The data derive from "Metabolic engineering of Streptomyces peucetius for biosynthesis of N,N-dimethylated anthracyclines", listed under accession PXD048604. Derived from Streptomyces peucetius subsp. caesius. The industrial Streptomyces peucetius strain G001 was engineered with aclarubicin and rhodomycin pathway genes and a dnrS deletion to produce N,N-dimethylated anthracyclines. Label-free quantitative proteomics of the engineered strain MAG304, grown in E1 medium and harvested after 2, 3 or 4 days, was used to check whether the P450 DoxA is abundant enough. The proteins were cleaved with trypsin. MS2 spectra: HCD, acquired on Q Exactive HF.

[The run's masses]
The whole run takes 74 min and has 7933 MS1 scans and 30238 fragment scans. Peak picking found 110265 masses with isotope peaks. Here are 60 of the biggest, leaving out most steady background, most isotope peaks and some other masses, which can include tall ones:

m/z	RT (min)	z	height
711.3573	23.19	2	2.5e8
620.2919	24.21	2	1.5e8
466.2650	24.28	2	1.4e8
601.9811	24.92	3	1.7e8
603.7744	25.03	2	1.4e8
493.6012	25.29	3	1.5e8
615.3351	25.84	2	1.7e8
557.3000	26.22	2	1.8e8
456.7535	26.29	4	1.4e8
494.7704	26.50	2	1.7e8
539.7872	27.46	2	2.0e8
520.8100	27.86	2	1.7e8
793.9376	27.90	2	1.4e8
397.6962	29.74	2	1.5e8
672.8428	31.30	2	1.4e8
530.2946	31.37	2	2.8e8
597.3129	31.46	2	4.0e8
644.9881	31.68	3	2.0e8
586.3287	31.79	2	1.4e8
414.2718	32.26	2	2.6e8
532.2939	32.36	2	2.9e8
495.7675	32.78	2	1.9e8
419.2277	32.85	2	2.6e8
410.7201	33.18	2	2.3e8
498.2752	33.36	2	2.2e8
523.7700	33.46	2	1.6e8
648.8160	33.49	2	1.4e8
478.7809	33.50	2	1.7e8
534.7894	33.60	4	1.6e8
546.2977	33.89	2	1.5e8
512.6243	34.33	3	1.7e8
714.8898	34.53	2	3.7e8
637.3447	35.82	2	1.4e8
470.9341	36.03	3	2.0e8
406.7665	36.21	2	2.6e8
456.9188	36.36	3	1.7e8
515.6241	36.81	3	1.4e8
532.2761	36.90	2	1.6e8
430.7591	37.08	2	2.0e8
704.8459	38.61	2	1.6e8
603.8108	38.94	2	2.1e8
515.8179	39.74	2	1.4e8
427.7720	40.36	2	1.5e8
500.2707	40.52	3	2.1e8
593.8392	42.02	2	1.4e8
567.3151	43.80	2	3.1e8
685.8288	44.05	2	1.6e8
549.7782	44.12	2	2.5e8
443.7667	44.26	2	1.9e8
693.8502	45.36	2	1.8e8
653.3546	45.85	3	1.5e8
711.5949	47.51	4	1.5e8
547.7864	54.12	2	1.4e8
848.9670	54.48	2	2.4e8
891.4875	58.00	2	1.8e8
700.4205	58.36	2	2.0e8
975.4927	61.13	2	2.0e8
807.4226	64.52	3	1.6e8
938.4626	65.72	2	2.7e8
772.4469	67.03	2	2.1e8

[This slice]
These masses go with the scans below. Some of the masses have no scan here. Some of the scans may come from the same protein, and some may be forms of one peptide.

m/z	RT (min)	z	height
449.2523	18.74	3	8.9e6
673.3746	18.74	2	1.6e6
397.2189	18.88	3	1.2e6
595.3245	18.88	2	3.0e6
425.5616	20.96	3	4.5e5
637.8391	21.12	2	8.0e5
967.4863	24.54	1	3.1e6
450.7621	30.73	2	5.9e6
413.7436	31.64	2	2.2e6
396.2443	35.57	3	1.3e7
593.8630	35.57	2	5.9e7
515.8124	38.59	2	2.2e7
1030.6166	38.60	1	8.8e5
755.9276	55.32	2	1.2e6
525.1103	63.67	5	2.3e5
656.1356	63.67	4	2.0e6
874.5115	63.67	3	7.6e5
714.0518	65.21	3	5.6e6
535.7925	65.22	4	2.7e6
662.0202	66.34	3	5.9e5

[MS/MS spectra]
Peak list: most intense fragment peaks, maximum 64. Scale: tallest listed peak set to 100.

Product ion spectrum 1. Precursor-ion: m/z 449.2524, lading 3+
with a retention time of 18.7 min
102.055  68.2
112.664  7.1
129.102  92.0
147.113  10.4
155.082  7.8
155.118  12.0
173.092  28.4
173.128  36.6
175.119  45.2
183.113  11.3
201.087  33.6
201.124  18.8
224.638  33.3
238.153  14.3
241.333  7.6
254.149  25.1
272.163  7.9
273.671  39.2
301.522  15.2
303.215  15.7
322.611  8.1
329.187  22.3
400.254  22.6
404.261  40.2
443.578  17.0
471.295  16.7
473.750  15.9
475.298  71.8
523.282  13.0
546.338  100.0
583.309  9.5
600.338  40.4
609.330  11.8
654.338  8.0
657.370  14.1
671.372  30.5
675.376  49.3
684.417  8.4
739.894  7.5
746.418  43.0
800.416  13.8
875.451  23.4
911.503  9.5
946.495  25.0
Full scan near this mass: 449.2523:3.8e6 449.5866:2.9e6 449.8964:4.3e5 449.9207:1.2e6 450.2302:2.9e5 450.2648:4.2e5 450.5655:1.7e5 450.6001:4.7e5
What each peak is:
m/z 175.119: y1
m/z 303.215: y2
m/z 404.261: y3
m/z 475.298: y4
m/z 238.153: y4++
m/z 546.338: y5
m/z 273.671: y5++
m/z 675.376: y6
m/z 746.418: y7
m/z 875.451: y8
m/z 946.495: y9
m/z 473.750: y9++
m/z 523.282: y10++
m/z 609.330: y12++
m/z 400.254: b4
m/z 471.295: b5
m/z 600.338: b6
m/z 671.372: b7
m/z 800.416: b8
m/z 657.370: y6-H2O
m/z 329.187: y6-H2O++
m/z 183.113: b2-NH3
m/z 583.309: b6-NH3
m/z 654.338: b7-NH3
m/z 443.578: prec-NH3+++
m/z 155.082: int(AT-H2O)
m/z 173.092: int(AT)
m/z 173.128: int(TV-CO)
m/z 201.087: int(AE)
m/z 201.124: int(TV)
m/z 254.149: int(ATV-H2O)
m/z 272.163: int(ATV)
m/z 102.055: imm E
Plausible peptides:
1. KATVAEAEAATKR	0.99
Source protein: Large ribosomal subunit protein bL17 (rplQ, A0ABY6IA28)

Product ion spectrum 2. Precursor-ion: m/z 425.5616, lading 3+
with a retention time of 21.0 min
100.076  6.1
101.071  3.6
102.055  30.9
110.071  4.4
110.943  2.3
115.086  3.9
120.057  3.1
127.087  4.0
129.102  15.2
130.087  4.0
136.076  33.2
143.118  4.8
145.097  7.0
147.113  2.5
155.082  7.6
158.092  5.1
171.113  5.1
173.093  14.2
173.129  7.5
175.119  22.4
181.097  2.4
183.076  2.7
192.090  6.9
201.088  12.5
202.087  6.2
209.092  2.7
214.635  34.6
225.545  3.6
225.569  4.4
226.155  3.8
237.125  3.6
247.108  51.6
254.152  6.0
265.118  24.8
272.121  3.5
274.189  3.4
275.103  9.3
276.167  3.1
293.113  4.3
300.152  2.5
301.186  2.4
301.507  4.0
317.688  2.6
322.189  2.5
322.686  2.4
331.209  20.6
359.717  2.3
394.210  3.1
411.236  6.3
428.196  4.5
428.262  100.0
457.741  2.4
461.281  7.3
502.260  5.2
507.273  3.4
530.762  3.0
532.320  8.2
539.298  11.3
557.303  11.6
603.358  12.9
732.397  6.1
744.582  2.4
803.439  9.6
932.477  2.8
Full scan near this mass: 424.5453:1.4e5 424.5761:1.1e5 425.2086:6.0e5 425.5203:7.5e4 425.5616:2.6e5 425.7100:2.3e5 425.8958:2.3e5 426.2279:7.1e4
What each peak is:
m/z 175.119: y1
m/z 461.281: y3
m/z 532.320: y4
m/z 603.358: y5
m/z 732.397: y6
m/z 803.439: y7
m/z 932.477: y8
m/z 502.260: y9++
m/z 173.093: b2
m/z 158.092: y1-NH3
m/z 457.741: y8-H2O++
m/z 155.082: b2-H2O
m/z 254.152: b3-H2O
m/z 145.097: a2
m/z 102.055: imm E
Plausible peptides:
1. ATVAEAEAATK[+57.0215]R	0.75
Source protein: Large ribosomal subunit protein bL17 (rplQ, A0ABY6IA28), if the peptide is right

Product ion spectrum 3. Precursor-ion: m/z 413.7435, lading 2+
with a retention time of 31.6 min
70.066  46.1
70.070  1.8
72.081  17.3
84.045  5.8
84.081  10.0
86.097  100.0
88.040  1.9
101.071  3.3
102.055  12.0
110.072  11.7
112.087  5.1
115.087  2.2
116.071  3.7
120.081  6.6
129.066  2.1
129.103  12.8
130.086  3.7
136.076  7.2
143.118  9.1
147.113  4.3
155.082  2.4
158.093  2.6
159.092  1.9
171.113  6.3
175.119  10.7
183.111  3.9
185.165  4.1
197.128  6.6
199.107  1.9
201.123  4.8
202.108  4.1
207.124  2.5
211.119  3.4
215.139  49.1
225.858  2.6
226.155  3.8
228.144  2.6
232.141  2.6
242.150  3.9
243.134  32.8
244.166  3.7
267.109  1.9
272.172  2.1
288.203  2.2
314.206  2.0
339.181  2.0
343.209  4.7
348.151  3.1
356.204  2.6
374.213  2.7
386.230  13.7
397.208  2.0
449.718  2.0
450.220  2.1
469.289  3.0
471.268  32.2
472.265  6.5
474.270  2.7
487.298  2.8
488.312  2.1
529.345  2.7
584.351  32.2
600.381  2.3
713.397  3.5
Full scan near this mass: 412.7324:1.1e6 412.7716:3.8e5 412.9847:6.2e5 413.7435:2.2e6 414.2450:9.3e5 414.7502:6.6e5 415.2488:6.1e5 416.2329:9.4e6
What each peak is:
m/z 116.071: y1
m/z 272.172: y2
m/z 343.209: y3
m/z 471.268: y5
m/z 584.351: y6
m/z 713.397: y7
m/z 243.134: b2
m/z 215.139: a2
m/z 101.071: int(GA-CO)
m/z 129.066: int(GA)
m/z 143.118: int(LG-CO)
m/z 171.113: int(LG)
m/z 228.144: int(AR)
m/z 242.150: int(LGA)
m/z 356.204: int(GAAR)
m/z 70.066: imm P
m/z 84.045: imm E-H2O
m/z 86.097: imm L/I
m/z 102.055: imm E
m/z 112.087: imm R-NH3
Plausible peptides:
1. LELGAARP	0.98

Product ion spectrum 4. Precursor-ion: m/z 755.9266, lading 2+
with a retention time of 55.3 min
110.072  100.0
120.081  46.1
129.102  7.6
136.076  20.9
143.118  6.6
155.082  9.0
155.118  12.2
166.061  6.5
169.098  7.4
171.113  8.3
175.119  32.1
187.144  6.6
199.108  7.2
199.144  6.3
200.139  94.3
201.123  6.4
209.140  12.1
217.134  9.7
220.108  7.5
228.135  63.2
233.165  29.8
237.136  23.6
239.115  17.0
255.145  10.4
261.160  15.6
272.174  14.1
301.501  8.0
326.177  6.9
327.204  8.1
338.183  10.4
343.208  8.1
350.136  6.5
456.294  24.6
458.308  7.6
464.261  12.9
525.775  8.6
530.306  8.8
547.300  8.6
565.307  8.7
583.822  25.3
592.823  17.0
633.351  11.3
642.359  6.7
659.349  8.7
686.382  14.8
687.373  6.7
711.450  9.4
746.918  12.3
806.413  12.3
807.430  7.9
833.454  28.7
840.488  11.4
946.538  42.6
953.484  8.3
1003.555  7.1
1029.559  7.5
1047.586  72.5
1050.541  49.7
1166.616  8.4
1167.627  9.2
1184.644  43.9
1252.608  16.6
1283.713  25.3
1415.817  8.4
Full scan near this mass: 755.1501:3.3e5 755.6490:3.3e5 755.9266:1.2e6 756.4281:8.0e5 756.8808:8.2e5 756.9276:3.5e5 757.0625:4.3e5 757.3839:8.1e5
What each peak is:
m/z 175.119: y1
m/z 272.174: y2
m/z 343.208: y3
m/z 456.294: y4
m/z 686.382: y6
m/z 833.454: y7
m/z 946.538: y8
m/z 1047.586: y9
m/z 1184.644: y10
m/z 592.823: y10++
m/z 1283.713: y11
m/z 642.359: y11++
m/z 228.135: b2
m/z 327.204: b3
m/z 464.261: b4
m/z 565.307: b5
m/z 255.145: y2-NH3
m/z 1167.627: y10-NH3
m/z 583.822: y10-H2O++
m/z 633.351: y11-H2O++
m/z 547.300: b5-H2O
m/z 200.139: a2
m/z 746.918: prec-H2O++
m/z 169.098: int(AP)
m/z 209.140: int(VH-CO)
m/z 233.165: int(LF-CO)
m/z 237.136: int(VH)
m/z 239.115: int(HT)
m/z 261.160: int(LF)
m/z 338.183: int(VHT)
m/z 110.072: imm H
m/z 120.081: imm F
Plausible peptides:
1. [+57.0215]-GIVHTLFTEIAPR	0.75
Source protein: Large ribosomal subunit protein bL17 (rplQ, A0ABY6IA28), if the peptide is right

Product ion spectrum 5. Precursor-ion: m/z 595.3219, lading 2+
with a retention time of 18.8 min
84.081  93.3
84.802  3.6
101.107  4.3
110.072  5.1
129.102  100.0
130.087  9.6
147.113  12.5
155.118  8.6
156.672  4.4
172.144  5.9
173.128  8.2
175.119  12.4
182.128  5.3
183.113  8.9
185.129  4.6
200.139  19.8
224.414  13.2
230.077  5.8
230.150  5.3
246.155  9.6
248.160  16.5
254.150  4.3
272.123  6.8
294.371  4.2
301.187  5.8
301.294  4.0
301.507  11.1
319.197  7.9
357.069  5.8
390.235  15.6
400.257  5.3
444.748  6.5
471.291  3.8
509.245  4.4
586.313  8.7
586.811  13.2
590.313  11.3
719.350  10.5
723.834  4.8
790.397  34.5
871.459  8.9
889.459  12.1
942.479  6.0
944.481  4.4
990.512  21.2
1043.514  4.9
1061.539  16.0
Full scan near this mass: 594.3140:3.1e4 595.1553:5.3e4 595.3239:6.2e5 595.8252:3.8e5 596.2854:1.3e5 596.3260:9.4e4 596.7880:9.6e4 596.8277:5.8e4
Against scan 1, this peptide measures about 156.11 Da lighter. Shared peaks include scan 1's b4 and b5. Moved by the same mass: that scan's y2 to 147.113 (y1 here), y3 to 248.160 (y2 here), y4 to 319.197 (y3 here), y5 to 390.235 (y4 here), y7 to 590.313 (y6 here).
What each peak is:
m/z 147.113: y1
m/z 248.160: y2
m/z 319.197: y3
m/z 390.235: y4
m/z 590.313: y6
m/z 719.350: y7
m/z 790.397: y8
m/z 889.459: y9
m/z 990.512: y10
m/z 1061.539: y11
m/z 200.139: b2
m/z 301.187: b3
m/z 400.257: b4
m/z 471.291: b5
m/z 871.459: b9
m/z 942.479: b10
m/z 129.102: y1-H2O
m/z 130.087: y1-NH3
m/z 230.150: y2-H2O
m/z 182.128: b2-H2O
m/z 183.113: b2-NH3
m/z 101.107: a1
m/z 172.144: a2
m/z 586.313: prec-H2O++
m/z 586.811: prec-NH3++
m/z 272.123: int(AEA)
m/z 84.081: imm K-NH3
Plausible peptides:
1. KATVAEAEAATK	0.90
Source protein: Large ribosomal subunit protein bL17 (rplQ, A0ABY6IA28)

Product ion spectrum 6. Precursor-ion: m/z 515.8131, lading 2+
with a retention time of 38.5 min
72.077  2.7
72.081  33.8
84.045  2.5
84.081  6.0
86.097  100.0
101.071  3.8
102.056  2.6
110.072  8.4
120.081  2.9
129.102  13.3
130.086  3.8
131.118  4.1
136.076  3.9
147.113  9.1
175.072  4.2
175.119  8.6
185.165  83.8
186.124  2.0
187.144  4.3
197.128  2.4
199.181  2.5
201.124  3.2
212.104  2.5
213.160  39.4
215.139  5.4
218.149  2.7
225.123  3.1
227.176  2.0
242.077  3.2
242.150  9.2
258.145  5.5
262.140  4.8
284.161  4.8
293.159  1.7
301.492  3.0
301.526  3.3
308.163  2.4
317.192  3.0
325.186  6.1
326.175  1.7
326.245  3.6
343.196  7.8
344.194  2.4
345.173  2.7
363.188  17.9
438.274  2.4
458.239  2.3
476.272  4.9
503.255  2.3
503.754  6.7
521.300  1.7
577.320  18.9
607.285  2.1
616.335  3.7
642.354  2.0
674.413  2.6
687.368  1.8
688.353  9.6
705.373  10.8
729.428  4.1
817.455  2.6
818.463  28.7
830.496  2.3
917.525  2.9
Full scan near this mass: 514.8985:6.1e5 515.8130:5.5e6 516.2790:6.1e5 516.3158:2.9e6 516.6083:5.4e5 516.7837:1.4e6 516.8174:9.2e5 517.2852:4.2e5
What each peak is:
m/z 147.113: y1
m/z 262.140: y2
m/z 363.188: y3
m/z 476.272: y4
m/z 577.320: y5
m/z 705.373: y6
m/z 818.463: y7
m/z 917.525: y8
m/z 213.160: b2
m/z 326.245: b3
m/z 129.102: y1-H2O
m/z 130.086: y1-NH3
m/z 345.173: y3-H2O
m/z 687.368: y6-H2O
m/z 688.353: y6-NH3
m/z 185.165: a2
m/z 187.144: int(TI-CO)
m/z 197.128: int(TI-H2O)
m/z 215.139: int(TI)
m/z 242.150: int(LQ)
m/z 325.186: int(LQT-H2O)
m/z 343.196: int(LQT)
m/z 72.081: imm V
m/z 84.045: imm Q-NH3
m/z 84.081: imm K-NH3
m/z 86.097: imm L/I
m/z 101.071: imm Q
Plausible peptides:
1. LVLQTITDK	0.99
Source protein: Large ribosomal subunit protein bL17 (rplQ, A0ABY6IA28)

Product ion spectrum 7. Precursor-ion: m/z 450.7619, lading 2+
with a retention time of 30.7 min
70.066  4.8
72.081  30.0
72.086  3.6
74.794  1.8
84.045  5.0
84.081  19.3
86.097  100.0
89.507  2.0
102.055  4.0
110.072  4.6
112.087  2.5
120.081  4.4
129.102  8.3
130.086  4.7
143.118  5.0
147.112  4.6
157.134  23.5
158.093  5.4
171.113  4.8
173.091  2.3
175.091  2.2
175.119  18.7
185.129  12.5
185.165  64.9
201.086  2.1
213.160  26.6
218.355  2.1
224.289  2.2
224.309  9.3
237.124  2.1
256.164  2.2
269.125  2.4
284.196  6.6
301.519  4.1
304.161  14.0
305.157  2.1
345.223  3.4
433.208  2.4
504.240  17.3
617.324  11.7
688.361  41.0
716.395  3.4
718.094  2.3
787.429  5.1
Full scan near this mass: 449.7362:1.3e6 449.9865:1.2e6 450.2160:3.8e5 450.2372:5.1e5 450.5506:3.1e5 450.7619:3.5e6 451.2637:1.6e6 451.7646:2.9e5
What each peak is:
m/z 175.119: y1
m/z 304.161: y2
m/z 433.208: y3
m/z 504.240: y4
m/z 617.324: y5
m/z 688.361: y6
m/z 787.429: y7
m/z 213.160: b2
m/z 284.196: b3
m/z 158.093: y1-NH3
m/z 185.165: a2
m/z 143.118: int(VA-CO)
m/z 157.134: int(AL-CO)
m/z 171.113: int(VA)
m/z 173.091: int(AE-CO)
m/z 185.129: int(AL)
m/z 201.086: int(AE)
m/z 256.164: int(ALA)
m/z 72.081: imm V
m/z 84.045: imm E-H2O
m/z 86.097: imm L/I
m/z 102.055: imm E
m/z 112.087: imm R-NH3
Plausible peptides:
1. LVALAEER	0.99

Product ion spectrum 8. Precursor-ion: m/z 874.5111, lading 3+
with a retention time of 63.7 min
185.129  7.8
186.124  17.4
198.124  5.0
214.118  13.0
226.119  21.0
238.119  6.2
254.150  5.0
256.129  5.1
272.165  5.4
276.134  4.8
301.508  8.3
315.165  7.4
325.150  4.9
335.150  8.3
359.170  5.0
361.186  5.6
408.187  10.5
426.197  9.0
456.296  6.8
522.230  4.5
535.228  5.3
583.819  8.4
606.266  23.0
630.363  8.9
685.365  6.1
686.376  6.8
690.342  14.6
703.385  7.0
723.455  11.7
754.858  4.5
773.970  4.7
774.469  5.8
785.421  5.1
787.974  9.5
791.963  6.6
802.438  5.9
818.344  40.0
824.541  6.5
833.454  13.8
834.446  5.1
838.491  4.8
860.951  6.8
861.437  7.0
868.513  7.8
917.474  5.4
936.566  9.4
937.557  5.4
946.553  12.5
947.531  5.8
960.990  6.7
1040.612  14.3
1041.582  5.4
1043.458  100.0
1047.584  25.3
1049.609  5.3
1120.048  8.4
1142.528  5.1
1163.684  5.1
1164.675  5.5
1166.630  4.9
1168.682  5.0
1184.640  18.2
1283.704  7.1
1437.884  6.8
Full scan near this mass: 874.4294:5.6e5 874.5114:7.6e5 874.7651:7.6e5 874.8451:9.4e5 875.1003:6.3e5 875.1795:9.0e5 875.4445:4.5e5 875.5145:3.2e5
What each peak is:
m/z 456.296: y4
m/z 686.376: y6
m/z 833.454: y7
m/z 946.553: y8
m/z 1047.584: y9
m/z 1184.640: y10
m/z 1283.704: y11
m/z 824.541: b7
m/z 1040.612: b9
m/z 1168.682: b10
m/z 1437.884: b13
m/z 787.974: b14++
m/z 838.491: b15++
m/z 1166.630: y10-H2O
m/z 583.819: y10-H2O++
m/z 947.531: y17-NH3++
m/z 868.513: prec-H2O+++
Plausible peptides:
1. RLVLQTITDKGIVHTLFTEIAPR	0.90
Source protein: Large ribosomal subunit protein bL17 (rplQ, A0ABY6IA28)
Likely also present: NVFQTLVSFPTGSTVPQPDAAEC[+57.0215]R, charge 3, m/z 874.43; its peaks: b2 214.118, y2 335.150, b3 361.186, y4 535.228, y5 606.266, y7 818.344, y9 1043.458, y10 1142.528

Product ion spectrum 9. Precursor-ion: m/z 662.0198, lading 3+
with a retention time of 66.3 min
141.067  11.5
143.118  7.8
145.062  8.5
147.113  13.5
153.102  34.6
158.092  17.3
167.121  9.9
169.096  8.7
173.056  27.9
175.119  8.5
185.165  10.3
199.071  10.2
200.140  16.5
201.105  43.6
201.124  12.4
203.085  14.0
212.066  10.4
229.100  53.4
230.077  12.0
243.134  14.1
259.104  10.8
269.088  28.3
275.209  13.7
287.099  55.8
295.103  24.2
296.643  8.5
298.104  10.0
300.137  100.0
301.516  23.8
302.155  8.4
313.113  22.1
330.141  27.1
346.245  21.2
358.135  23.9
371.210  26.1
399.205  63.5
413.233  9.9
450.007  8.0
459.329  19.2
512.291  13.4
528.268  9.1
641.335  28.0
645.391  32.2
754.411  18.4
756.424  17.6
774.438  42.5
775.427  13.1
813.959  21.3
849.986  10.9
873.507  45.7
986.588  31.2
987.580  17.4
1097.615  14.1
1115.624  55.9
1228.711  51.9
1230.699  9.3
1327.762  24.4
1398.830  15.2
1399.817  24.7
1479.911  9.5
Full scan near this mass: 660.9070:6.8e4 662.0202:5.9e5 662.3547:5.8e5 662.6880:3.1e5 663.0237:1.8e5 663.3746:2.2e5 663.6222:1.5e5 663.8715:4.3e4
What each peak is:
m/z 147.113: y1
m/z 275.209: y2
m/z 346.245: y3
m/z 459.329: y4
m/z 645.391: y6
m/z 774.438: y7
m/z 873.507: y8
m/z 986.588: y9
m/z 1115.624: y10
m/z 1228.711: y11
m/z 1327.762: y12
m/z 1398.830: y13
m/z 813.959: y15++
m/z 173.056: b2
m/z 287.099: b3
m/z 358.135: b4
m/z 756.424: y7-H2O
m/z 1097.615: y10-H2O
m/z 269.088: b3-H2O
m/z 145.062: a2
m/z 259.104: a3
m/z 330.141: a4
m/z 169.096: int(AP)
m/z 200.140: int(AK)
m/z 201.105: int(PM-CO)
m/z 203.085: int(MA)
m/z 229.100: int(PM)
m/z 230.077: int(DN)
m/z 243.134: int(IE)
m/z 300.137: int(APM)
m/z 302.155: int(MAV)
m/z 399.205: int(PMAV)
m/z 512.291: int(PMAVI)
m/z 641.335: int(PMAVIE)
Plausible peptides:
1. GDNAPMAVIELVEGEIAKK	0.99
Source protein: Large ribosomal subunit protein bL17 (rplQ, A0ABY6IA28)

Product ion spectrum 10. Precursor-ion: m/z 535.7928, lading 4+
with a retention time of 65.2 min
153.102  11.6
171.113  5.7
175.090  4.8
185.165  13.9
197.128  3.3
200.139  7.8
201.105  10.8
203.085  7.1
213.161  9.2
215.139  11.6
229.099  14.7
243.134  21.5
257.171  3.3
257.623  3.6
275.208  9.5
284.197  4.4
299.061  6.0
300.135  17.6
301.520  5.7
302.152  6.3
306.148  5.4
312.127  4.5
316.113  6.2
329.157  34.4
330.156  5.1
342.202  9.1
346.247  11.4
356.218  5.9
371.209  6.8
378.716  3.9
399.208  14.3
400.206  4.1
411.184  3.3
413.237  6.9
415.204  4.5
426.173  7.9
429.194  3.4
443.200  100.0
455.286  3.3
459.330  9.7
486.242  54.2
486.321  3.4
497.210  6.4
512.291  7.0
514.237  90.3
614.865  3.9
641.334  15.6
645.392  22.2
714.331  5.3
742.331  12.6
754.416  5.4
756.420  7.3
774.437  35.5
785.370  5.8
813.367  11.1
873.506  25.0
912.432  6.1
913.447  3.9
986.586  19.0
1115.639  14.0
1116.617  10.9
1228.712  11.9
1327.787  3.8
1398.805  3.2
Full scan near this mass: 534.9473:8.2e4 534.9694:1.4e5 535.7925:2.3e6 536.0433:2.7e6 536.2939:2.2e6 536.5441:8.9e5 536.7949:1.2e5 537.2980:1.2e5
Relative to scan 9, the neutral mass is about 156.10 Da heavier. Shared peaks include scan 9's y4, y6, y7, y8, y9, y10, y11 and y12. Shifted by that mass: scan 9's b2 to 329.157 (b3 here), b3 to 443.200 (b4 here), b4 to 514.237 (b5 here).
What each peak is:
m/z 275.208: y2
m/z 346.247: y3
m/z 459.330: y4
m/z 645.392: y6
m/z 774.437: y7
m/z 873.506: y8
m/z 986.586: y9
m/z 1115.639: y10
m/z 1228.712: y11
m/z 614.865: y11++
m/z 1327.787: y12
m/z 329.157: b3
m/z 443.200: b4
m/z 514.237: b5
m/z 257.623: b5++
m/z 306.148: b6++
m/z 742.331: b7
m/z 813.367: b8
m/z 912.432: b9
m/z 756.420: y7-H2O
m/z 378.716: y7-H2O++
m/z 312.127: b3-NH3
m/z 426.173: b4-NH3
m/z 497.210: b5-NH3
m/z 415.204: a4
m/z 486.242: a5
m/z 785.370: a8
m/z 171.113: int(AV)
m/z 175.090: int(MA-CO)
m/z 185.165: int(VI-CO)
m/z 200.139: int(AK)
m/z 201.105: int(PM-CO)
m/z 203.085: int(MA)
m/z 213.161: int(VI)
m/z 215.139: int(IE-CO)
m/z 229.099: int(PM)
m/z 243.134: int(IE)
m/z 284.197: int(AVI)
m/z 300.135: int(APM)
m/z 302.152: int(MAV)
m/z 316.113: int(EGE)
m/z 342.202: int(VIE)
m/z 356.218: int(IEL)
m/z 399.208: int(PMAV)
m/z 413.237: int(AVIE)
m/z 455.286: int(VIEL)
m/z 512.291: int(PMAVI)
m/z 641.334: int(PMAVIE)
Plausible peptides:
1. RGDNAPMAVIELVEGEIAKK	0.99
Source protein: Large ribosomal subunit protein bL17 (rplQ, A0ABY6IA28)

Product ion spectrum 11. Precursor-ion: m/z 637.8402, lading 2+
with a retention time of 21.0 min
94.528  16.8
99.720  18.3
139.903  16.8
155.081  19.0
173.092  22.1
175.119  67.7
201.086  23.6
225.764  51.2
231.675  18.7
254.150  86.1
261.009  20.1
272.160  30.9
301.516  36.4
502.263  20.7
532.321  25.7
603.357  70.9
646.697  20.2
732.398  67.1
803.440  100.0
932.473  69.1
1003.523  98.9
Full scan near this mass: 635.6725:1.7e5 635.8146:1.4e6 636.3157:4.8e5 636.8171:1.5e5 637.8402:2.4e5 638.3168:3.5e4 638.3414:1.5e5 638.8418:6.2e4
What each peak is:
m/z 175.119: y1
m/z 532.321: y4
m/z 603.357: y5
m/z 732.398: y6
m/z 803.440: y7
m/z 932.473: y8
m/z 1003.523: y9
m/z 502.263: y9++
m/z 173.092: b2
m/z 272.160: b3
m/z 155.081: b2-H2O
m/z 254.150: b3-H2O
m/z 201.086: int(AE)
Plausible peptides:
1. ATVAEAEAATK[+57.0215]R	0.70
Source protein: Large ribosomal subunit protein bL17 (rplQ, A0ABY6IA28), if the peptide is right

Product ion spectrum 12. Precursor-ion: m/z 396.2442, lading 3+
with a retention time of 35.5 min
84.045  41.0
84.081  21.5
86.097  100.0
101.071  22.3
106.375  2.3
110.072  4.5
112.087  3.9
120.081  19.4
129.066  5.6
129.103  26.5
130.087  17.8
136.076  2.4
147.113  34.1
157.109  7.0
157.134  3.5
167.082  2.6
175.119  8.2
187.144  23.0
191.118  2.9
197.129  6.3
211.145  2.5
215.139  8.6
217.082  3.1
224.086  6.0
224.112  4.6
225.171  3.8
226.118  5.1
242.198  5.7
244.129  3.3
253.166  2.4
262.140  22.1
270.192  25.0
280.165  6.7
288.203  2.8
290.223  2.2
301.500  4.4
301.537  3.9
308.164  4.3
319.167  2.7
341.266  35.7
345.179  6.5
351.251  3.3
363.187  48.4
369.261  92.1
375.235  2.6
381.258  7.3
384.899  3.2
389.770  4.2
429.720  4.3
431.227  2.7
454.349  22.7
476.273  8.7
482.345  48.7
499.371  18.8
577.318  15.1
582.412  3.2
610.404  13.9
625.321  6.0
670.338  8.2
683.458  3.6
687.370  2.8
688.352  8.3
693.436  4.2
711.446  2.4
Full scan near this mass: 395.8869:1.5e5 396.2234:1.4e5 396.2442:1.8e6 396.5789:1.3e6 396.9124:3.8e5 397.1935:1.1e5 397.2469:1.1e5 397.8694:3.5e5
Compared with scan 6, this peptide measures about 156.10 Da heavier. The peaks in common include that scan's y1, y2, y3, y4 and y5. Shifted by that mass: scan 6's b2 to 369.261 (b3 here), b3 to 482.345 (b4 here).
What each peak is:
m/z 147.113: y1
m/z 262.140: y2
m/z 363.187: y3
m/z 476.273: y4
m/z 577.318: y5
m/z 270.192: b2
m/z 369.261: b3
m/z 482.345: b4
m/z 610.404: b5
m/z 711.446: b6
m/z 129.103: y1-H2O
m/z 130.087: y1-NH3
m/z 244.129: y2-H2O
m/z 345.179: y3-H2O
m/z 687.370: y6-H2O
m/z 688.352: y6-NH3
m/z 253.166: b2-NH3
m/z 351.251: b3-H2O
m/z 693.436: b6-H2O
m/z 242.198: a2
m/z 341.266: a3
m/z 454.349: a4
m/z 582.412: a5
m/z 683.458: a6
m/z 187.144: int(TI-CO)
m/z 197.129: int(TI-H2O)
m/z 215.139: int(TI)
m/z 217.082: int(TD)
m/z 84.045: imm Q-NH3
m/z 84.081: imm K-NH3
m/z 86.097: imm L/I
m/z 101.071: imm Q
m/z 112.087: imm R-NH3
Plausible peptides:
1. RLVLQTITDK	0.99
Source protein: Large ribosomal subunit protein bL17 (rplQ, A0ABY6IA28)

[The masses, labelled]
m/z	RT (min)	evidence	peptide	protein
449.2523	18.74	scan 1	KATVAEAEAATKR	rplQ
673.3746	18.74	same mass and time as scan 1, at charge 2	KATVAEAEAATKR	rplQ
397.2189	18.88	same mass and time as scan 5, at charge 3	KATVAEAEAATK	rplQ
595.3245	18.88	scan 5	KATVAEAEAATK	rplQ
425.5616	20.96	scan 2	ATVAEAEAATK[+57.0215]R (uncertain)	rplQ, if the peptide is right
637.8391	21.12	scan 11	ATVAEAEAATK[+57.0215]R (uncertain)	rplQ, if the peptide is right
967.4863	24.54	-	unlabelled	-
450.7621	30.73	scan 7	LVALAEER	-
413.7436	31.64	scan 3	LELGAARP	-
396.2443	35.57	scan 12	RLVLQTITDK	rplQ
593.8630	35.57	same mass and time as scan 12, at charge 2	RLVLQTITDK	rplQ
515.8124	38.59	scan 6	LVLQTITDK	rplQ
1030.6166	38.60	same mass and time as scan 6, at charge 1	LVLQTITDK	rplQ
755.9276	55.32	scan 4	[+57.0215]-GIVHTLFTEIAPR (uncertain)	rplQ, if the peptide is right
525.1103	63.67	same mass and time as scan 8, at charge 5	RLVLQTITDKGIVHTLFTEIAPR	rplQ
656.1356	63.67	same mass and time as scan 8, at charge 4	RLVLQTITDKGIVHTLFTEIAPR	rplQ
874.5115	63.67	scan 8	RLVLQTITDKGIVHTLFTEIAPR	rplQ
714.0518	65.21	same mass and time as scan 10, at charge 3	RGDNAPMAVIELVEGEIAKK	rplQ
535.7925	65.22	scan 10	RGDNAPMAVIELVEGEIAKK	rplQ
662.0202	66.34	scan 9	GDNAPMAVIELVEGEIAKK	rplQ

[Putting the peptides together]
- Scans 1, 5, 6, 8, 9, 10 and 12: 7 peptides of Large ribosomal subunit protein bL17 (rplQ, A0ABY6IA28). These scans cover residues 64-86 and 104-135 of its 174 residues. Scans 2, 4 and 11 may belong here too.